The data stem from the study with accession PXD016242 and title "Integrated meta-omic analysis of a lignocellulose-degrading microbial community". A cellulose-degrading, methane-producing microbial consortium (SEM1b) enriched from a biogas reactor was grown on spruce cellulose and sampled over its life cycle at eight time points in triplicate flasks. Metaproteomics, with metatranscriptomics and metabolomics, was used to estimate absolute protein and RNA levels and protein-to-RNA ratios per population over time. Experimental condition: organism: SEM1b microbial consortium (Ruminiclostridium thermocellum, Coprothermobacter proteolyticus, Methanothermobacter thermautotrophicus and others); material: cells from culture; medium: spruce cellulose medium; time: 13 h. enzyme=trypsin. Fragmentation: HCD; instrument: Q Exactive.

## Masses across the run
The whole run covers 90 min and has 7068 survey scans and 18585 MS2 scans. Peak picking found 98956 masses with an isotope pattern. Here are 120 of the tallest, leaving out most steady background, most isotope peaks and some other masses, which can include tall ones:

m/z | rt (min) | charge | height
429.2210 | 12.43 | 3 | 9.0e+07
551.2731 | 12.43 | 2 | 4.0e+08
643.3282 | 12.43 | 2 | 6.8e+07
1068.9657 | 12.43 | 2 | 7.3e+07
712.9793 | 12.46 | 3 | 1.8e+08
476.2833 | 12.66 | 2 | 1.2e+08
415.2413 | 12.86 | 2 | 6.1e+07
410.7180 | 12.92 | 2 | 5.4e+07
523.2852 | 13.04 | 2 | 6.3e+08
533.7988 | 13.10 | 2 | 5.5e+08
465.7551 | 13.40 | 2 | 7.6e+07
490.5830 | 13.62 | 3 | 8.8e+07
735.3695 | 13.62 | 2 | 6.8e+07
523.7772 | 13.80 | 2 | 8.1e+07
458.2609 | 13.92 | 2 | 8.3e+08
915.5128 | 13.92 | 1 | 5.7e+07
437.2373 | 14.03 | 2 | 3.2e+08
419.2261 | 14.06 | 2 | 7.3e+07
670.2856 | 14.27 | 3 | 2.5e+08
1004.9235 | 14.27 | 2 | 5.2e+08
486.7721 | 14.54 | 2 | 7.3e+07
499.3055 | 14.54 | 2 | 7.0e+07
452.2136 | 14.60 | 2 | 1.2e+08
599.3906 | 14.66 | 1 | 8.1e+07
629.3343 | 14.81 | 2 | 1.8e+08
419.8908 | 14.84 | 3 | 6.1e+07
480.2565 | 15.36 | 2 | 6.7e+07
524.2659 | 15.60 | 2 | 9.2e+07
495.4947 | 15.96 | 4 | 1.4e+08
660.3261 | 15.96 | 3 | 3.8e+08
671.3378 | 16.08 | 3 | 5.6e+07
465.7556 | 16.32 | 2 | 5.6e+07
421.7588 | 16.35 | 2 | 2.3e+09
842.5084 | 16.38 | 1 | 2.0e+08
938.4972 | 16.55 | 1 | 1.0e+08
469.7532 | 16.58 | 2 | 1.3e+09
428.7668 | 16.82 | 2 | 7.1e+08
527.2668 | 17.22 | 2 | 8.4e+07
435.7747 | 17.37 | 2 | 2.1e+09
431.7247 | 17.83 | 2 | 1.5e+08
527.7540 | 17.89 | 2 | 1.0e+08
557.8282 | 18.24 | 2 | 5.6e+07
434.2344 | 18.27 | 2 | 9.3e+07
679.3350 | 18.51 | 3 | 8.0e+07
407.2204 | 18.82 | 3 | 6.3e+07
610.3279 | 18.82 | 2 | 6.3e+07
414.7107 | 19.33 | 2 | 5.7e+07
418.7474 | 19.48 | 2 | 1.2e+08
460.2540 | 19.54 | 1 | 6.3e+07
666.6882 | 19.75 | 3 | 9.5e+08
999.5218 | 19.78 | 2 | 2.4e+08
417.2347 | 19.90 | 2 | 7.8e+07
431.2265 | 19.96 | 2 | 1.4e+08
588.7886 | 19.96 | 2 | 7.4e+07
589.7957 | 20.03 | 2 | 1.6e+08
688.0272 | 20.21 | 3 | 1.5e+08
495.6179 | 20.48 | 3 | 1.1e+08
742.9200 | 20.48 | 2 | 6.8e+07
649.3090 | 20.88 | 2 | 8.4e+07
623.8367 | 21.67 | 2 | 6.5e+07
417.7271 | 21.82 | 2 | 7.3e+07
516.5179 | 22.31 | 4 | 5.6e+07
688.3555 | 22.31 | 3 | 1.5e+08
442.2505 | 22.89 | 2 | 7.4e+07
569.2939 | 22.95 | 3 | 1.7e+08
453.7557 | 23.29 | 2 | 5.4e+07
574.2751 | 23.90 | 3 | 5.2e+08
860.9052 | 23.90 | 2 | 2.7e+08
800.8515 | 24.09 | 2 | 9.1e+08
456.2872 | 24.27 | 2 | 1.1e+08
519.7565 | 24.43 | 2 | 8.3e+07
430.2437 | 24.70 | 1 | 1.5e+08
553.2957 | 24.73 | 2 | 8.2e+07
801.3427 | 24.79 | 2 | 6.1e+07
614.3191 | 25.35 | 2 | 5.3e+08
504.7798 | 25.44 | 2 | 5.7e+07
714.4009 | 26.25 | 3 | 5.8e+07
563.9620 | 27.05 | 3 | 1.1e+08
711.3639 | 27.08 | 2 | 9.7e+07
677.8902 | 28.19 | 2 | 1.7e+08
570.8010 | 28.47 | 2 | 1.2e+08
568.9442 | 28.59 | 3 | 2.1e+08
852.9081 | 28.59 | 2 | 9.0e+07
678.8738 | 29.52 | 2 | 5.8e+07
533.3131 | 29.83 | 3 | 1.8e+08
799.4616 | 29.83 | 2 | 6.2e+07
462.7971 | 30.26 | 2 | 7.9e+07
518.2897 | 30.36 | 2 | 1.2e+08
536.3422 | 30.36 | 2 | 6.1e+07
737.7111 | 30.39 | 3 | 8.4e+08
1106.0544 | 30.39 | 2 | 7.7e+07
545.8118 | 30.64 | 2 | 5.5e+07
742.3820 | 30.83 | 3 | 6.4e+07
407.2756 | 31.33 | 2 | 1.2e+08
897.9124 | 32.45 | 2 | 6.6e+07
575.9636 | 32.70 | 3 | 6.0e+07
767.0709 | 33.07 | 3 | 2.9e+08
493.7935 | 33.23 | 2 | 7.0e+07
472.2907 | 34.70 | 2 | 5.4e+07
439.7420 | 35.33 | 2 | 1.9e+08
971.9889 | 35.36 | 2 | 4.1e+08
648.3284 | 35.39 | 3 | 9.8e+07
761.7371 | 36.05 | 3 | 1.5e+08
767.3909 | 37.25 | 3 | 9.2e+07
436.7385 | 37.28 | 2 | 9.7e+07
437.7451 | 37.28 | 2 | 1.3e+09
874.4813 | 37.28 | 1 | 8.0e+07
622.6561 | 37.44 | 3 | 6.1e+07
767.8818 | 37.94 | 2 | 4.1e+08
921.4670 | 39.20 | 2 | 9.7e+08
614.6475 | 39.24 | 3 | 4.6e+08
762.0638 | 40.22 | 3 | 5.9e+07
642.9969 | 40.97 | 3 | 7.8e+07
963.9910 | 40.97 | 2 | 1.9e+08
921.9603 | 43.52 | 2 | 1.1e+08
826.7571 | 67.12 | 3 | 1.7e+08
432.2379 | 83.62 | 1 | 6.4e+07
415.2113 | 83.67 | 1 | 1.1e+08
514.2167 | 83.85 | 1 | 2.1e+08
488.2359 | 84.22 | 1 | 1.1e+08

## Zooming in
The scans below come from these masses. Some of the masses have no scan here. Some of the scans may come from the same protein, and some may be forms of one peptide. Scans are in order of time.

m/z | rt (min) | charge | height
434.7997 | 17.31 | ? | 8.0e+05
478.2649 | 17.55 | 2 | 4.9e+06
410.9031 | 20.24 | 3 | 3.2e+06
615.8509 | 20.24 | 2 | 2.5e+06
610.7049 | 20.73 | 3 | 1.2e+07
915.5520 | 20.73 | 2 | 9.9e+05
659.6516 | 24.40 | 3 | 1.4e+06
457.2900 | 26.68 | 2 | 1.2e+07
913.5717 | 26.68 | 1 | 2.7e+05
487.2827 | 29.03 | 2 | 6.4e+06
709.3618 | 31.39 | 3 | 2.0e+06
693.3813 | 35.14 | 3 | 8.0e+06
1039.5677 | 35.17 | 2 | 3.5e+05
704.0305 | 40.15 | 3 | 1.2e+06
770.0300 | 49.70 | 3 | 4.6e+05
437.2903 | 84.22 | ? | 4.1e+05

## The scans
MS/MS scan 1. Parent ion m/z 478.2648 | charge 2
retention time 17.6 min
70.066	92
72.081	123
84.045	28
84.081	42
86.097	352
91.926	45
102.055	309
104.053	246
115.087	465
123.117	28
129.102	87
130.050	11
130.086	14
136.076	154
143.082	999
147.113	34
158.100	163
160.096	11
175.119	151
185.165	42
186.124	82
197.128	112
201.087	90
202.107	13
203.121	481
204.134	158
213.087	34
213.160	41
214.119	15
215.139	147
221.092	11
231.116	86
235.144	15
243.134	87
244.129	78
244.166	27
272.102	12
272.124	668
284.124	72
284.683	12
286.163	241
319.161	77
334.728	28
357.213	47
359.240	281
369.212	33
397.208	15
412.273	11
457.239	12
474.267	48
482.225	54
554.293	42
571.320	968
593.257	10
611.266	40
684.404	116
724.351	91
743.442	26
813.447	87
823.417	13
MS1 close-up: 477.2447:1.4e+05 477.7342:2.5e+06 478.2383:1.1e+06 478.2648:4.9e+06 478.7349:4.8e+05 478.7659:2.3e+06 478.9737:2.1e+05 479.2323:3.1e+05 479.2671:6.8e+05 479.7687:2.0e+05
Annotated peaks:
- 175.119: y1+ +R
- 359.240: y3+ +AI
- 474.267: y4+ +D
- 571.320: y5+ +P
- 286.163: y5++
- 684.404: y6+ +I
- 813.447: y7+ +E
- 143.082: b2+ +AA
- 272.124: b3+ +E
- 457.239: y4-NH3+
- 554.293: y5-NH3+
- 115.087: a2+
- 244.129: a3+
- 201.087: internal-AE
- 213.087: internal-PD
- 215.139: internal-EI-CO
- 243.134: internal-EI
- 284.124: internal-PDA
- 397.208: internal-IPDA
- 70.066: P immonium
- 84.045: E-H2O immonium
- 86.097: L/I immonium
- 102.055: E immonium
Call: AAEIPDAIR
Certainty: 0.99
Protein: Small ribosomal subunit protein uS5 (rpsE, A3DJI9, Acetivibrio thermocellus)
Probably mixed in: MVLEYDGK (2+), giving y1+ 147.113, y2+ 204.134, b2+ 231.116, y3+ 319.161, y4+ 482.225, y5+ 611.266, y6+ 724.351, y7+ 823.417

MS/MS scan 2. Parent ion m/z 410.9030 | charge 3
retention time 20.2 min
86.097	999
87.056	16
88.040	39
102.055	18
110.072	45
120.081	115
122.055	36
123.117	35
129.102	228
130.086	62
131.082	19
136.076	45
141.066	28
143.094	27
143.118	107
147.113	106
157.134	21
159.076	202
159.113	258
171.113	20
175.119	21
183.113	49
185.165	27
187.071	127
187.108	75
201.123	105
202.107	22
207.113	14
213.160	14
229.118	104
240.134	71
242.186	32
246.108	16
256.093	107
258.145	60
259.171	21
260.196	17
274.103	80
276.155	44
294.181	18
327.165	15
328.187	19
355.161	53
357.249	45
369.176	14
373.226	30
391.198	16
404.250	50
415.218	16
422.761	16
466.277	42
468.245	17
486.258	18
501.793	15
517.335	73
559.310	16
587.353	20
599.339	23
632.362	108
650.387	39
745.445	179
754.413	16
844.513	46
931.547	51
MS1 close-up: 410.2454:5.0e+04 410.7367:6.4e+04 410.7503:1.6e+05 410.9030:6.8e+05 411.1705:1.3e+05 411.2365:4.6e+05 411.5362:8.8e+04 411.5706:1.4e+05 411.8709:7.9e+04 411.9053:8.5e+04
Annotated peaks:
- 147.113: y1+ +K
- 276.155: y2+ +E
- 404.250: y3+ +K
- 517.335: y4+ +L
- 259.171: y4++
- 632.362: y5+ +D
- 745.445: y6+ +L
- 373.226: y6++
- 844.513: y7+ +V
- 422.761: y7++
- 931.547: y8+ +S
- 466.277: y8++
- 501.793: y9++ +A
- 559.310: y10++ +D
- 229.118: b2+ +ID
- 486.258: b5+ +ASV
- 599.339: b6+ +L
- 129.102: y1-H2O+
- 130.086: y1-NH3+
- 258.145: y2-H2O+
- 369.176: b4-H2O+
- 468.245: b5-H2O+
- 201.123: a2+
- 131.082: internal-AS-CO
- 141.066: internal-AS-H2O
- 159.076: internal-AS
- 159.113: internal-SV-CO
- 185.165: internal-VL-CO
- 187.071: internal-DA
- 187.108: internal-SV
- 213.160: internal-VL
- 242.186: internal-LK
- 256.093: internal-DAS-H2O
- 274.103: internal-DAS
- 328.187: internal-VLD
- 415.218: internal-SVLD
- 86.097: L/I immonium
- 88.040: D immonium
- 102.055: E immonium
Call: IDASVLDLKEK
Certainty: 0.99
Protein: Small ribosomal subunit protein uS5 (rpsE, A3DJI9, Acetivibrio thermocellus)

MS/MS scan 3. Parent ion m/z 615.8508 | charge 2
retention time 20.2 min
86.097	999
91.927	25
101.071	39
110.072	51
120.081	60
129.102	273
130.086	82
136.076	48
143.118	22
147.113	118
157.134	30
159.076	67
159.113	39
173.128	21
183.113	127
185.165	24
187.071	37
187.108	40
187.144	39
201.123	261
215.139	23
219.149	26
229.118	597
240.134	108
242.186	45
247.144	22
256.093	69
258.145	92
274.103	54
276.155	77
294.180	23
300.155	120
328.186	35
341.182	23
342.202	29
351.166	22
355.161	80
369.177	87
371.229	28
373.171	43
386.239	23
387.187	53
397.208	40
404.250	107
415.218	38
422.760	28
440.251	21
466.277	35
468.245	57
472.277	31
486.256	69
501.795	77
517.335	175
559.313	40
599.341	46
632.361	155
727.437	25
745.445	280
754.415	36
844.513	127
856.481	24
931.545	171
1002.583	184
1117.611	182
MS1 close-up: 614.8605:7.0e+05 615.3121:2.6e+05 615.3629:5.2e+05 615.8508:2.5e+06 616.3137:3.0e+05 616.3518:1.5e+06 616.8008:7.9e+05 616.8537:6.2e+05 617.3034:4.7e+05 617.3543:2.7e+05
The same neutral mass as scan 2, at another charge and at about the same time. Recurring here: scan 2's y5+, y6+, y7+, y7++, y8+, y8++, y9++ and y10++.
Annotated peaks:
- 147.113: y1+ +K
- 276.155: y2+ +E
- 404.250: y3+ +K
- 517.335: y4+ +L
- 632.361: y5+ +D
- 745.445: y6+ +L
- 844.513: y7+ +V
- 422.760: y7++
- 931.545: y8+ +S
- 466.277: y8++
- 1002.583: y9+ +A
- 501.795: y9++
- 1117.611: y10+ +D
- 559.313: y10++
- 229.118: b2+ +ID
- 300.155: b3+ +A
- 387.187: b4+ +S
- 486.256: b5+ +V
- 599.341: b6+ +L
- 129.102: y1-H2O+
- 130.086: y1-NH3+
- 258.145: y2-H2O+
- 386.239: y3-H2O+
- 727.437: y6-H2O+
- 369.177: b4-H2O+
- 468.245: b5-H2O+
- 201.123: a2+
- 159.076: internal-AS
- 159.113: internal-SV-CO
- 187.071: internal-DA
- 187.108: internal-SV
- 242.186: internal-LK
- 256.093: internal-DAS-H2O
- 274.103: internal-DAS
- 328.186: internal-VLD
- 342.202: internal-LDL
- 371.229: internal-LKE
- 373.171: internal-DASV
- 415.218: internal-SVLD
- 86.097: L/I immonium
Call: IDASVLDLKEK
Certainty: 0.99
Protein: Small ribosomal subunit protein uS5 (rpsE, A3DJI9, Acetivibrio thermocellus)

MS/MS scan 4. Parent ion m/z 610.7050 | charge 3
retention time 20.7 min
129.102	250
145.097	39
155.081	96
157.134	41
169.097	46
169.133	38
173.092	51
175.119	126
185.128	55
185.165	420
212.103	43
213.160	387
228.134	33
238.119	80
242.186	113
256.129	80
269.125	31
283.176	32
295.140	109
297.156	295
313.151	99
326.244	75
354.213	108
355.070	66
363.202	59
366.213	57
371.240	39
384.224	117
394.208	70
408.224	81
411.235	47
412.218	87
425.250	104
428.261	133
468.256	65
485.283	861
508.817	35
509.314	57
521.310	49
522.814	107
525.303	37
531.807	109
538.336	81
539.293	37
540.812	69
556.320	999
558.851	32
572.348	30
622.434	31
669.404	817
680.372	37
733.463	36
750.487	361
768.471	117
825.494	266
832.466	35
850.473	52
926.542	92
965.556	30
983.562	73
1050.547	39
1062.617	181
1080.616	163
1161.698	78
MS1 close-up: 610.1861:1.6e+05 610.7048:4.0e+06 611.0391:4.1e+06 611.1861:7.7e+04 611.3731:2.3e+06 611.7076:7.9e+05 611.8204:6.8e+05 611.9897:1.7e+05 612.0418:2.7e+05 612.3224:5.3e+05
Annotated peaks:
- 175.119: y1+ +R
- 371.240: y3+ +PV
- 428.261: y4+ +G
- 485.283: y5+ +G
- 556.320: y6+ +A
- 669.404: y7+ +I
- 768.471: y8+ +V
- 825.494: y9+ +G
- 926.542: y10+ +T
- 983.562: y11+ +G
- 1080.616: y12+ +P
- 540.812: y12++
- 213.160: b2+ +VL
- 326.244: b3+ +L
- 622.434: b6+ +KPA
- 750.487: b7+ +Q
- 1161.698: b12+
- 354.213: y3-NH3+
- 411.235: y4-NH3+
- 468.256: y5-NH3+
- 539.293: y6-NH3+
- 965.556: y11-H2O+
- 531.807: y12-H2O++
- 680.372: y15-NH3++
- 733.463: b7-NH3+
- 522.814: b11-H2O++
- 572.348: b12-H2O++
- 185.165: a2+
- 155.081: internal-PG
- 157.134: internal-IA-CO
- 169.097: internal-PA
- 185.128: internal-IA
- 212.103: internal-GGP
- 238.119: internal-PGT-H2O
- 242.186: internal-LK
- 256.129: internal-PGT
- 297.156: internal-PAQ
- 313.151: internal-PGTG
- 394.208: internal-PAQP
- 412.218: internal-PGTGV
- 425.250: internal-KPAQ
- 525.303: internal-PGTGVI
Call: VLLKPAQPGTGVIAGGPVR
Certainty: 0.99
Protein: Small ribosomal subunit protein uS5 (rpsE, A3DJI9, Acetivibrio thermocellus)

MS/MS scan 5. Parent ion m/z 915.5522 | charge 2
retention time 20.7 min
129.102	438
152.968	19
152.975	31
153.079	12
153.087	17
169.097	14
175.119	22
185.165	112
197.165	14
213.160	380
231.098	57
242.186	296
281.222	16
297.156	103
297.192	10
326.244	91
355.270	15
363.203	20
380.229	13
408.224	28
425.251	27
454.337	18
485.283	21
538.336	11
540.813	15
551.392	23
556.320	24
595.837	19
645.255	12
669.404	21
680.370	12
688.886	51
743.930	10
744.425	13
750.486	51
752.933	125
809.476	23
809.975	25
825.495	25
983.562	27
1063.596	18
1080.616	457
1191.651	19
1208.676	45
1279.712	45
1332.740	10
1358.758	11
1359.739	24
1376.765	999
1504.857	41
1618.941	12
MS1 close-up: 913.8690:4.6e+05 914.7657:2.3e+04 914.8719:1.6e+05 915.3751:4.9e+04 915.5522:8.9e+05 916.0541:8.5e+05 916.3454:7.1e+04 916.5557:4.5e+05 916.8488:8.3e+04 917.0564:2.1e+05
Same neutral mass as scan 4, at another charge and at about the same time. Shared peaks include scan 4's y1+, y5+, y6+, y7+, y9+, y11+, y12+ and y12++.
Annotated peaks:
- 175.119: y1+ +R
- 485.283: y5+
- 556.320: y6+ +A
- 669.404: y7+ +I
- 825.495: y9+ +GV
- 983.562: y11+ +GT
- 1080.616: y12+ +P
- 540.813: y12++
- 1208.676: y13+ +Q
- 1279.712: y14+ +A
- 1376.765: y15+ +P
- 688.886: y15++
- 1504.857: y16+ +K
- 752.933: y16++
- 809.476: y17++ +L
- 213.160: b2+ +VL
- 326.244: b3+ +L
- 454.337: b4+ +K
- 551.392: b5+ +P
- 750.486: b7+ +AQ
- 1063.596: y12-NH3+
- 1191.651: y13-NH3+
- 595.837: y13-H2O++
- 1358.758: y15-H2O+
- 1359.739: y15-NH3+
- 680.370: y15-NH3++
- 743.930: y16-H2O++
- 744.425: y16-NH3++
- 185.165: a2+
- 169.097: internal-PA
- 242.186: internal-LK
- 297.156: internal-PAQ
- 297.192: internal-KPA
- 355.270: internal-LLK
- 425.251: internal-KPAQ
- 809.975: y17++ isotope
Call: VLLKPAQPGTGVIAGGPVR
Certainty: 0.99
Protein: Small ribosomal subunit protein uS5 (rpsE, A3DJI9, Acetivibrio thermocellus)

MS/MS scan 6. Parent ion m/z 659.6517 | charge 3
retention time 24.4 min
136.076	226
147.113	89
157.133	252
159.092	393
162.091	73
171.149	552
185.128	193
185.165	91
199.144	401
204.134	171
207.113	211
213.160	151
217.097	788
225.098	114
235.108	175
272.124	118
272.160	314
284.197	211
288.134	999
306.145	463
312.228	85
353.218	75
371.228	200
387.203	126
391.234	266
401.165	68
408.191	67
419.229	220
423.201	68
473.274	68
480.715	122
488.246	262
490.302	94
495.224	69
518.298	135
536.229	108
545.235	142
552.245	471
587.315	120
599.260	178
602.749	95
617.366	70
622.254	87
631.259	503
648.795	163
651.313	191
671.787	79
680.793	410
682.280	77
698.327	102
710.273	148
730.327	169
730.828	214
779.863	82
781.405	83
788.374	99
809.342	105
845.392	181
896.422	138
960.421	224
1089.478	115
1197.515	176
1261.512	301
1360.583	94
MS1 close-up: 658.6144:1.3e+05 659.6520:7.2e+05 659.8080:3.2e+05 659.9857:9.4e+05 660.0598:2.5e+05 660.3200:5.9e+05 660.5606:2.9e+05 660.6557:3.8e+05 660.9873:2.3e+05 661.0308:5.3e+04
Annotated peaks:
- 147.113: y1+ +K
- 204.134: y2+ +G
- 408.191: y4+ +GM[Oxidation]
- 495.224: y5+ +S
- 552.245: y6+ +G
- 651.313: y7+ +V
- 788.374: y8+ +H
- 845.392: y9+ +G
- 423.201: y9++
- 960.421: y10+ +N[Deamidated]
- 480.715: y10++
- 545.235: y11++ +E
- 602.749: y12++ +D
- 1261.512: y13+ +G
- 631.259: y13++
- 1360.583: y14+ +V
- 680.793: y14++
- 730.327: y15++ +V
- 779.863: y16++ +V
- 235.108: b2+ +FS
- 306.145: b3+ +A
- 419.229: b4+ +L
- 518.298: b5+ +V
- 617.366: b6+ +V
- 488.246: y6-CH4SO+
- 587.315: y7-CH4SO+
- 896.422: y10-CH4SO+
- 536.229: y11-H2O++
- 1197.515: y13-CH4SO+
- 599.260: y13-CH4SO++
- 622.254: y13-H2O++
- 648.795: y14-CH4SO++
- 671.787: y14-H2O++
- 698.327: y15-CH4SO++
- 217.097: b2-H2O+
- 288.134: b3-H2O+
- 207.113: a2+
- 391.234: a4+
- 490.302: a5+
- 157.133: internal-AL-CO
- 171.149: internal-VV-CO
- 185.128: internal-AL
- 185.165: internal-LV-CO
- 199.144: internal-VV
- 213.160: internal-LV
- 272.124: internal-VGD
- 272.160: internal-SAL
- 284.197: internal-ALV
- 312.228: internal-LVV
- 371.228: internal-SALV
- 401.165: internal-VGDE
- 730.828: y15++ isotope
Call: FSALVVVGDEN[Deamidated]GHVGSGM[Oxidation]GK
Certainty: 0.99
Protein: Small ribosomal subunit protein uS5 (rpsE, A3DJI9, Acetivibrio thermocellus)

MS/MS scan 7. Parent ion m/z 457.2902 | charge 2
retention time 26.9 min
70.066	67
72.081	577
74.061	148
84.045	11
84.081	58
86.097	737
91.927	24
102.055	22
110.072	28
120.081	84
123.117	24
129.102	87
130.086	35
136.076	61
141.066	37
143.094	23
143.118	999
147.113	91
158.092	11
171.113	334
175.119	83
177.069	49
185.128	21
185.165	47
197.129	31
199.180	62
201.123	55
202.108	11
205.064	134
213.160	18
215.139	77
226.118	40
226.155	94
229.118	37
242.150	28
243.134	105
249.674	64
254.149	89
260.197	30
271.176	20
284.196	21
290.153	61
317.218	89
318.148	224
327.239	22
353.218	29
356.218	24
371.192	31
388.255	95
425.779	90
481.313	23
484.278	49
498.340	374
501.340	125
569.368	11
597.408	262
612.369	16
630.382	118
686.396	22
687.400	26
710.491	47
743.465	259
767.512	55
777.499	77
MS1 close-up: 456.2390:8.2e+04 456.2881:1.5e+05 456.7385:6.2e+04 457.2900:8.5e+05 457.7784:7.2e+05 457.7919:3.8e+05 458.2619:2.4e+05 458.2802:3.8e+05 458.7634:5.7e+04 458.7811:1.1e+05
Annotated peaks:
- 147.113: y1+ +K
- 260.197: y2+ +I
- 317.218: y3+ +G
- 388.255: y4+ +A
- 501.340: y5+ +L
- 630.382: y6+ +E
- 743.465: y7+ +L
- 171.113: b2+ +AV
- 284.196: b3+ +L
- 129.102: y1-H2O+
- 130.086: y1-NH3+
- 612.369: y6-H2O+
- 143.118: a2+
- 185.128: internal-LA
- 185.165: internal-VL-CO
- 213.160: internal-VL
- 215.139: internal-LE-CO
- 242.150: internal-LAG
- 243.134: internal-LE
- 356.218: internal-LEL
- 371.192: internal-ELAG
- 72.081: V immonium
- 84.045: E-H2O immonium
- 84.081: K-NH3 immonium
- 86.097: L/I immonium
- 102.055: E immonium
Call: AVLELAGIK
Certainty: 0.99
Protein: Small ribosomal subunit protein uS5 (rpsE, A3DJI9, Acetivibrio thermocellus)

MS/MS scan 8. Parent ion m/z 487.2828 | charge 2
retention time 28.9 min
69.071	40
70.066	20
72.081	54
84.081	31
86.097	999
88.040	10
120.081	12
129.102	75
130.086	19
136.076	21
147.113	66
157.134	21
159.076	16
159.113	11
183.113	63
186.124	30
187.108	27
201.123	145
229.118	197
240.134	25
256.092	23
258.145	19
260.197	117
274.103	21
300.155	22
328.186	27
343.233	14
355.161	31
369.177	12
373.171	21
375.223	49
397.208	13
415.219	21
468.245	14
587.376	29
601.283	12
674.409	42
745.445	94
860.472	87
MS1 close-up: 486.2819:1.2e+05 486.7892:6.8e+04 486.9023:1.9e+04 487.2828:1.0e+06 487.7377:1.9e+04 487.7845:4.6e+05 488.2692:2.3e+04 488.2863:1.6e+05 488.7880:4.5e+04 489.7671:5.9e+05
Relative to scan 3, this peptide measures about 257.14 Da lighter. Recurring here: scan 3's b2+, b3+ and y1+. Moved by the same mass: that scan's y4+ to 260.197 (y2+ here), y5+ to 375.223 (y3+ here), y7+ to 587.376 (y5+ here), y8+ to 674.409 (y6+ here), y9+ to 745.445 (y7+ here).
Annotated peaks:
- 147.113: y1+ +K
- 260.197: y2+ +L
- 375.223: y3+ +D
- 587.376: y5+ +VL
- 674.409: y6+ +S
- 745.445: y7+ +A
- 860.472: y8+ +D
- 229.118: b2+ +ID
- 300.155: b3+ +A
- 129.102: y1-H2O+
- 130.086: y1-NH3+
- 369.177: b4-H2O+
- 468.245: b5-H2O+
- 201.123: a2+
- 159.076: internal-AS
- 159.113: internal-SV-CO
- 187.108: internal-SV
- 240.134: internal-ASV-H2O
- 256.092: internal-DAS-H2O
- 258.145: internal-ASV
- 274.103: internal-DAS
- 328.186: internal-VLD
- 373.171: internal-DASV
- 415.219: internal-SVLD
- 72.081: V immonium
- 84.081: K-NH3 immonium
- 86.097: L/I immonium
- 88.040: D immonium
Call: IDASVLDLK
Certainty: 0.99
Protein: Small ribosomal subunit protein uS5 (rpsE, A3DJI9, Acetivibrio thermocellus)

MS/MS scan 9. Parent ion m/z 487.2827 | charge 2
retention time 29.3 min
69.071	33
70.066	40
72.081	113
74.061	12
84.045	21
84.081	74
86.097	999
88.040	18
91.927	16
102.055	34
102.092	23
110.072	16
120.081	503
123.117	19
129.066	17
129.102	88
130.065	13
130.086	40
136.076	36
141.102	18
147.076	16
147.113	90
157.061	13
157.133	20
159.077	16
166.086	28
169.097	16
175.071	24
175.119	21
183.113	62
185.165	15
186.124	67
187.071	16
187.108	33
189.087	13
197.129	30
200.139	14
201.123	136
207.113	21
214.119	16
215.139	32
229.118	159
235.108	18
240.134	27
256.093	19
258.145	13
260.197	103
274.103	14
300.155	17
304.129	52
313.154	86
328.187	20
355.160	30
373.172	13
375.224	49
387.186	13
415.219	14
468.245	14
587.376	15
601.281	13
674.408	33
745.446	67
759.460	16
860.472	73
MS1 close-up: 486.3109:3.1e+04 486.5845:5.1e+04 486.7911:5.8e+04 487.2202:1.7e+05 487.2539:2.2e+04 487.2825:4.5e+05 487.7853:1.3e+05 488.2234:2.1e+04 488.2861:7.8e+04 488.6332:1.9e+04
Same precursor as scan 8 and at about the same time. Shared peaks include that scan's b3+, y1+, y2+, y3+, y5+, y6+, y7+ and y8+.
Annotated peaks:
- 147.113: y1+ +K
- 260.197: y2+ +L
- 375.224: y3+ +D
- 587.376: y5+ +VL
- 674.408: y6+ +S
- 745.446: y7+ +A
- 860.472: y8+ +D
- 229.118: b2+ +ID
- 300.155: b3+ +A
- 387.186: b4+ +S
- 129.102: y1-H2O+
- 130.086: y1-NH3+
- 468.245: b5-H2O+
- 201.123: a2+
- 159.077: internal-AS
- 169.097: internal-SV-H2O
- 187.071: internal-DA
- 187.108: internal-SV
- 240.134: internal-ASV-H2O
- 256.093: internal-DAS-H2O
- 258.145: internal-ASV
- 274.103: internal-DAS
- 328.187: internal-VLD
- 373.172: internal-DASV
- 415.219: internal-SVLD
- 72.081: V immonium
- 84.081: K-NH3 immonium
- 86.097: L/I immonium
- 88.040: D immonium
Call: IDASVLDLK
Certainty: 0.99
Protein: Small ribosomal subunit protein uS5 (rpsE, A3DJI9, Acetivibrio thermocellus)

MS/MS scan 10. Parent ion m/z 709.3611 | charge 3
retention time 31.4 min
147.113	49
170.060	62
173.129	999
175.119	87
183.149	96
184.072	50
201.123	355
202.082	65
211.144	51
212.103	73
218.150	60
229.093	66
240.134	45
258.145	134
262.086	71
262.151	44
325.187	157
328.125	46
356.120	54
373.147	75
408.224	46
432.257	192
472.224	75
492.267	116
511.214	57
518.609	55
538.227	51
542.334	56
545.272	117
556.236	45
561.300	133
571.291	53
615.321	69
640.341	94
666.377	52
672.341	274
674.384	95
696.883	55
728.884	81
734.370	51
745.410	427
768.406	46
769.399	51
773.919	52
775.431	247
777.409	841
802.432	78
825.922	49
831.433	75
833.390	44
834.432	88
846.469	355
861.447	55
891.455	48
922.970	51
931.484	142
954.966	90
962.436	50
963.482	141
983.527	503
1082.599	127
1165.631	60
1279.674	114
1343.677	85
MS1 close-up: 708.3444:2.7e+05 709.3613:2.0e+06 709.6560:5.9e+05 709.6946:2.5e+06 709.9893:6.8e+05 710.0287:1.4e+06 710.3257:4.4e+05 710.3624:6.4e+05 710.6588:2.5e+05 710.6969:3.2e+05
Annotated peaks:
- 175.119: y1+ +R
- 262.151: y2+ +S
- 432.257: y4+ +GL
- 561.300: y5+ +E
- 674.384: y6+ +I
- 775.431: y7+ +T
- 846.469: y8+ +A
- 983.527: y9+ +H
- 492.267: y9++
- 1082.599: y10+ +V
- 615.321: y11++ +M[Oxidation]
- 1343.677: y12+ +N
- 672.341: y12++
- 728.884: y13++ +I
- 777.409: y14++ +P
- 834.432: y15++ +N
- 891.455: y16++ +N
- 963.482: y18++ +GS
- 201.123: b2+ +SL
- 258.145: b3+ +G
- 1165.631: y11-CH4SO+
- 1279.674: y12-CH4SO+
- 640.341: y12-CH4SO++
- 696.883: y13-CH4SO++
- 745.410: y14-CH4SO++
- 768.406: y14-H2O++
- 802.432: y15-CH4SO++
- 825.922: y15-NH3++
- 931.484: y18-CH4SO++
- 954.966: y18-NH3++
- 240.134: b3-H2O+
- 556.236: b6-NH3+
- 173.129: a2+
- 183.149: internal-PI-CO
- 184.072: internal-SN-H2O
- 202.082: internal-SN
- 211.144: internal-PI
- 212.103: internal-NP
- 229.093: internal-NN
- 262.086: internal-NM[Oxidation]
- 325.187: internal-NPI
- 373.147: internal-GSNN
- 472.224: internal-PINM[Oxidation]
- 571.291: internal-PINM[Oxidation]V
Call: SLGSNNPINM[Oxidation]VHATIEGLSR
Certainty: 0.99
Protein: Small ribosomal subunit protein uS5 (rpsE, A3DJI9, Acetivibrio thermocellus)

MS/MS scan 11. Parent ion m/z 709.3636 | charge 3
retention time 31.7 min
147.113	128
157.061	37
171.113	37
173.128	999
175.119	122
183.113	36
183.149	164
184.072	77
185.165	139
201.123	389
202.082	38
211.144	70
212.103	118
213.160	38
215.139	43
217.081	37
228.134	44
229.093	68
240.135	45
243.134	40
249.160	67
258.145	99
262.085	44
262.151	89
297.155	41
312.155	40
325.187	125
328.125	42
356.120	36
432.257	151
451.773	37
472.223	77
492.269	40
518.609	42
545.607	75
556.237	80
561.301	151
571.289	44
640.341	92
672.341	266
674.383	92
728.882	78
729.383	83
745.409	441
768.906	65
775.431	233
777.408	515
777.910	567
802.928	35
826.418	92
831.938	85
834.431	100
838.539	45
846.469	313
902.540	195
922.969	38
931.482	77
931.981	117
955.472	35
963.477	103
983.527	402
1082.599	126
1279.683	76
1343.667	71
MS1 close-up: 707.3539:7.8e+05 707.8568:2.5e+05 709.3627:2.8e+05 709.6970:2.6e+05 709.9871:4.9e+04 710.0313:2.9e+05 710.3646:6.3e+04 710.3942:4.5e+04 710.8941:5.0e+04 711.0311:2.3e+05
The same precursor as scan 10 and at about the same time. The peaks in common include that scan's y9++, y10+, y12+, y12++, y13++, y14++, y15++ and y18++.
Annotated peaks:
- 175.119: y1+ +R
- 262.151: y2+ +S
- 432.257: y4+ +GL
- 561.301: y5+ +E
- 674.383: y6+ +I
- 775.431: y7+ +T
- 846.469: y8+ +A
- 983.527: y9+ +H
- 492.269: y9++
- 1082.599: y10+ +V
- 1343.667: y12+ +NM[Oxidation]
- 672.341: y12++
- 728.882: y13++ +I
- 777.408: y14++ +P
- 834.431: y15++ +N
- 963.477: y18++ +GSN
- 201.123: b2+ +SL
- 258.145: b3+ +G
- 1279.683: y12-CH4SO+
- 640.341: y12-CH4SO++
- 745.409: y14-CH4SO++
- 931.482: y18-CH4SO++
- 183.113: b2-H2O+
- 240.135: b3-H2O+
- 556.237: b6-NH3+
- 173.128: a2+
- 171.113: internal-LG
- 183.149: internal-PI-CO
- 184.072: internal-SN-H2O
- 202.082: internal-SN
- 211.144: internal-PI
- 212.103: internal-NP
- 215.139: internal-TI
- 228.134: internal-IN
- 229.093: internal-NN
- 243.134: internal-IE
- 262.085: internal-NM[Oxidation]
- 325.187: internal-NPI
- 472.223: internal-PINM[Oxidation]
- 571.289: internal-PINM[Oxidation]V
- 729.383: y13++ isotope
- 777.910: y14++ isotope
- 931.981: y18-CH4SO++ isotope
Call: SLGSNNPINM[Oxidation]VHATIEGLSR
Certainty: 0.99
Protein: Small ribosomal subunit protein uS5 (rpsE, A3DJI9, Acetivibrio thermocellus)

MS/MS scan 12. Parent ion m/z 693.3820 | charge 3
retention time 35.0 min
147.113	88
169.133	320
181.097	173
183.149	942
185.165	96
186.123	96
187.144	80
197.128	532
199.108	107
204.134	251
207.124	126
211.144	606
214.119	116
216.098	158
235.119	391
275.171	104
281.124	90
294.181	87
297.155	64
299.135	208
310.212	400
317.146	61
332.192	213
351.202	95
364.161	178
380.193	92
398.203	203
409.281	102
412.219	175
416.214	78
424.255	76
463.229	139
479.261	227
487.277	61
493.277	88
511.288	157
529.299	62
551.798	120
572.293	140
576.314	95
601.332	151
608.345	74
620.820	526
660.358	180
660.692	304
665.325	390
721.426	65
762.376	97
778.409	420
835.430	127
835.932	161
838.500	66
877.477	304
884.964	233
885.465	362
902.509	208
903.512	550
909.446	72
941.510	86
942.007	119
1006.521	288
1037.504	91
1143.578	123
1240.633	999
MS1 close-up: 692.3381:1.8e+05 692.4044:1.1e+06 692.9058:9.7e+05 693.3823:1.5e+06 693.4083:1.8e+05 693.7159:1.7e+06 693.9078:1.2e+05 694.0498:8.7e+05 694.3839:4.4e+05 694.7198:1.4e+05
Annotated peaks:
- 147.113: y1+ +K
- 204.134: y2+ +G
- 275.171: y3+ +A
- 332.192: y4+ +G
- 479.261: y5+ +F
- 665.325: y7+ +GE
- 778.409: y8+ +I
- 877.477: y9+ +V
- 1006.521: y10+ +E
- 1143.578: y11+ +H
- 572.293: y11++
- 1240.633: y12+ +P
- 620.820: y12++
- 835.430: y16++
- 884.964: y17++ +V
- 941.510: y18++ +I
- 660.358: y19+++ +P
- 197.128: b2+ +VP
- 310.212: b3+ +I
- 409.281: b4+ +V
- 838.500: b8+
- 601.332: b11++ +PHE
- 186.123: y2-H2O+
- 169.133: a2+
- 183.149: internal-PI-CO
- 207.124: internal-PH-CO
- 211.144: internal-PI
- 214.119: internal-VN
- 216.098: internal-NT
- 235.119: internal-PH
- 299.135: internal-NTT-H2O
- 317.146: internal-NTT
- 364.161: internal-PHE
- 416.214: internal-VNTT
- 424.255: internal-PIVN
- 463.229: internal-PHEV
- 576.314: internal-PHEVI
- 660.692: y19+++ isotope
- 835.932: y16++ isotope
- 885.465: y17++ isotope
- 942.007: y18++ isotope
Call: VPIVNTTIPHEVIGEFGAGK
Certainty: 0.99
Protein: Small ribosomal subunit protein uS5 (rpsE, A3DJI9, Acetivibrio thermocellus)

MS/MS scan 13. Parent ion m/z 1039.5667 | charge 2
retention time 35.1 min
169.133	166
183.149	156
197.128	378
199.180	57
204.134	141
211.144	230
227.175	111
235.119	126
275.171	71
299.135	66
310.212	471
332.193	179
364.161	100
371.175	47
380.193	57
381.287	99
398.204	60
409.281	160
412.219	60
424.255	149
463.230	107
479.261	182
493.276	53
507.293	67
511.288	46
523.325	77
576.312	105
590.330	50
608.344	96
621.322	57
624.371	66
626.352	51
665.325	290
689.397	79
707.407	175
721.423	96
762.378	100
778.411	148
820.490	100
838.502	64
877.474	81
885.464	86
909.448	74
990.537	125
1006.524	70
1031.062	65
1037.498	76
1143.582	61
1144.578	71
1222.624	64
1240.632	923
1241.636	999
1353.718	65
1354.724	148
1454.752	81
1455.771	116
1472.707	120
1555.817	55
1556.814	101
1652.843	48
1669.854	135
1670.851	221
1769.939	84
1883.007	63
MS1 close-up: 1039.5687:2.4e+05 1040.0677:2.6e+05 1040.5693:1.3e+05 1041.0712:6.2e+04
The same neutral mass as scan 12, in a different charge state and at about the same time. Shared peaks include scan 12's y4+, y5+, y7+, y8+, y9+, y10+, y11+ and y12+.
Annotated peaks:
- 204.134: y2+ +GK
- 275.171: y3+ +A
- 332.193: y4+ +G
- 479.261: y5+ +F
- 665.325: y7+ +GE
- 778.411: y8+ +I
- 877.474: y9+ +V
- 1006.524: y10+ +E
- 1143.582: y11+ +H
- 1240.632: y12+ +P
- 1353.718: y13+ +I
- 1454.752: y14+ +T
- 1555.817: y15+ +T
- 1669.854: y16+ +N
- 197.128: b2+ +VP
- 310.212: b3+ +I
- 409.281: b4+ +V
- 523.325: b5+ +N
- 624.371: b6+ +T
- 838.502: b8+ +TI
- 707.407: b13++
- 1222.624: y12-H2O+
- 820.490: b8-H2O+
- 169.133: a2+
- 381.287: a4+
- 1031.062: prec-NH3++
- 183.149: internal-PI-CO
- 211.144: internal-PI
- 235.119: internal-PH
- 364.161: internal-PHE
- 424.255: internal-PIVN
- 463.230: internal-PHEV
- 576.312: internal-PHEVI
- 626.352: internal-PIVNTT
- 1144.578: y11+ isotope
- 1241.636: y12+ isotope
- 1556.814: y15+ isotope
- 1670.851: y16+ isotope
Call: VPIVNTTIPHEVIGEFGAGK
Certainty: 0.99
Protein: Small ribosomal subunit protein uS5 (rpsE, A3DJI9, Acetivibrio thermocellus)

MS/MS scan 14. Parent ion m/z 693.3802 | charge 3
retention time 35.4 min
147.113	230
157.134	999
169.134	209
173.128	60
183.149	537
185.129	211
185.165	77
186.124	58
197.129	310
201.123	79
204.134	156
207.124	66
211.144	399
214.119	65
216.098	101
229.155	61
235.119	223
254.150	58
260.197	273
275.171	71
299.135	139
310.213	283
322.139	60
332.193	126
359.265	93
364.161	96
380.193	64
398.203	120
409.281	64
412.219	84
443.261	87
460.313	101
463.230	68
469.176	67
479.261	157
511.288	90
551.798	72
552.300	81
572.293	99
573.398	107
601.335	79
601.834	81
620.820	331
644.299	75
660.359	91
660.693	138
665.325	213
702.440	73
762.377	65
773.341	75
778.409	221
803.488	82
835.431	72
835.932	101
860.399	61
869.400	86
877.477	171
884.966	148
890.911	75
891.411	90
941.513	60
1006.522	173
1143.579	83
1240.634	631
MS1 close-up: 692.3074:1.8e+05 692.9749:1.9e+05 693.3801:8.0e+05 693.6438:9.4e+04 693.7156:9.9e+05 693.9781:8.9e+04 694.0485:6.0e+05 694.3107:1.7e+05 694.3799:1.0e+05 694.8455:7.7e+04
Same neutral mass as scan 13, at another charge and at about the same time. Shared peaks include that scan's y4+, y5+, y7+, y8+, y9+, y10+, y11+ and y12+.
Annotated peaks:
- 147.113: y1+ +K
- 204.134: y2+ +G
- 275.171: y3+ +A
- 332.193: y4+ +G
- 479.261: y5+ +F
- 665.325: y7+ +GE
- 778.409: y8+ +I
- 877.477: y9+ +V
- 1006.522: y10+ +E
- 1143.579: y11+ +H
- 572.293: y11++
- 1240.634: y12+ +P
- 620.820: y12++
- 835.431: y16++
- 884.966: y17++ +V
- 941.513: y18++ +I
- 660.359: y19+++ +P
- 197.129: b2+ +VP
- 310.213: b3+ +I
- 409.281: b4+ +V
- 601.335: b11++
- 186.124: y2-H2O+
- 169.134: a2+
- 183.149: internal-PI-CO
- 207.124: internal-PH-CO
- 211.144: internal-PI
- 214.119: internal-VN
- 216.098: internal-NT
- 235.119: internal-PH
- 364.161: internal-PHE
- 463.230: internal-PHEV
- 601.834: b11++ isotope
- 660.693: y19+++ isotope
- 835.932: y16++ isotope
Call: VPIVNTTIPHEVIGEFGAGK
Certainty: 0.99
Protein: Small ribosomal subunit protein uS5 (rpsE, A3DJI9, Acetivibrio thermocellus)

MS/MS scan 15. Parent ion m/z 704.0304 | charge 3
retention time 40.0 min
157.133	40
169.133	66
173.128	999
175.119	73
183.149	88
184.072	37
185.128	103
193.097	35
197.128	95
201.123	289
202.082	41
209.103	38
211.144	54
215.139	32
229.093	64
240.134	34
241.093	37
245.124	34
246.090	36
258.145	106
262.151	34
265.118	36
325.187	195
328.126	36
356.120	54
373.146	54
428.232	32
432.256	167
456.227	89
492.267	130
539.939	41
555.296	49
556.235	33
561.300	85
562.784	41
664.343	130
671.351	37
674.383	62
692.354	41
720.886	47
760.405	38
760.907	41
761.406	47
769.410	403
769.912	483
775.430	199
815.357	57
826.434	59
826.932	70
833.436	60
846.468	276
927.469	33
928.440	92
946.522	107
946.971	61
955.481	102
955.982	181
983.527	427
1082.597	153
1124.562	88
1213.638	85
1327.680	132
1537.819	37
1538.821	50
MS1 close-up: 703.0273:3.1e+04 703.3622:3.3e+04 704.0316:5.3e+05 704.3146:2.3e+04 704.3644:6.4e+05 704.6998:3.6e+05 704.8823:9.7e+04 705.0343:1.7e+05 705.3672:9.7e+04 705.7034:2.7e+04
Relative to scan 10, this peptide measures about 15.99 Da lighter. Recurring here: scan 10's y4+, y5+, y6+, y7+, y8+, y9+, y9++ and y10+. Shifted by that mass, divided by the ion's charge: that scan's y12+ to 1327.680, y12++ to 664.343, y13++ to 720.886, y14++ to 769.410, y15++ to 826.434.
Annotated peaks:
- 175.119: y1+ +R
- 262.151: y2+ +S
- 432.256: y4+ +GL
- 561.300: y5+ +E
- 674.383: y6+ +I
- 775.430: y7+ +T
- 846.468: y8+ +A
- 983.527: y9+ +H
- 492.267: y9++
- 1082.597: y10+ +V
- 1213.638: y11+ +M
- 1327.680: y12+ +N
- 664.343: y12++
- 720.886: y13++ +I
- 1537.819: y14+ +P
- 769.410: y14++
- 826.434: y15++ +N
- 955.481: y18++ +GSN
- 201.123: b2+ +SL
- 258.145: b3+ +G
- 245.124: y2-NH3+
- 760.405: y14-H2O++
- 946.971: y18-NH3++
- 240.134: b3-H2O+
- 556.235: b6-NH3+
- 173.128: a2+
- 183.149: internal-PI-CO
- 184.072: internal-SN-H2O
- 197.128: internal-TI-H2O
- 202.082: internal-SN
- 209.103: internal-HA
- 211.144: internal-PI
- 215.139: internal-TI
- 229.093: internal-NN
- 246.090: internal-NM
- 325.187: internal-NPI
- 373.146: internal-GSNN
- 456.227: internal-PINM
- 555.296: internal-PINMV
- 692.354: internal-PINMVH
- 760.907: y14-H2O++ isotope
- 761.406: y14-H2O++ 2nd isotope
- 769.912: y14++ isotope
- 826.932: y15++ isotope
- 955.982: y18++ isotope
- 1538.821: y14+ isotope
Call: SLGSNNPINMVHATIEGLSR
Certainty: 0.99
Protein: Small ribosomal subunit protein uS5 (rpsE, A3DJI9, Acetivibrio thermocellus)

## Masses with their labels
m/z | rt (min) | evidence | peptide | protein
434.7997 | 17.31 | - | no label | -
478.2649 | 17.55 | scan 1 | AAEIPDAIR | rpsE
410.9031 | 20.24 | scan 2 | IDASVLDLKEK | rpsE
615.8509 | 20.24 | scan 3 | IDASVLDLKEK | rpsE
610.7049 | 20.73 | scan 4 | VLLKPAQPGTGVIAGGPVR | rpsE
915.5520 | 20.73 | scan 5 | VLLKPAQPGTGVIAGGPVR | rpsE
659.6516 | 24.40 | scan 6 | FSALVVVGDEN[Deamidated]GHVGSGM[Oxidation]GK | rpsE
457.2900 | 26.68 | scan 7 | AVLELAGIK | rpsE
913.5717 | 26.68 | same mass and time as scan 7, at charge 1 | AVLELAGIK | rpsE
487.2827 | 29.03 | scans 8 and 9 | IDASVLDLK | rpsE
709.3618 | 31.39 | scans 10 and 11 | SLGSNNPINM[Oxidation]VHATIEGLSR | rpsE
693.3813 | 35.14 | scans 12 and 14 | VPIVNTTIPHEVIGEFGAGK | rpsE
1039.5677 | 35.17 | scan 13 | VPIVNTTIPHEVIGEFGAGK | rpsE
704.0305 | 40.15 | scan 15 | SLGSNNPINMVHATIEGLSR | rpsE
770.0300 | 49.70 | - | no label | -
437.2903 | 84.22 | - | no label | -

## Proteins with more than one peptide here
- Scans 1, 2, 3, 4, 5, 6, 7, 8, 9, 10, 11, 12, 13, 14 and 15: 8 peptides of Small ribosomal subunit protein uS5 (rpsE, A3DJI9, Acetivibrio thermocellus). These scans cover residues 4-14, 33-61, 74-121 and 127-146 of its 166 residues.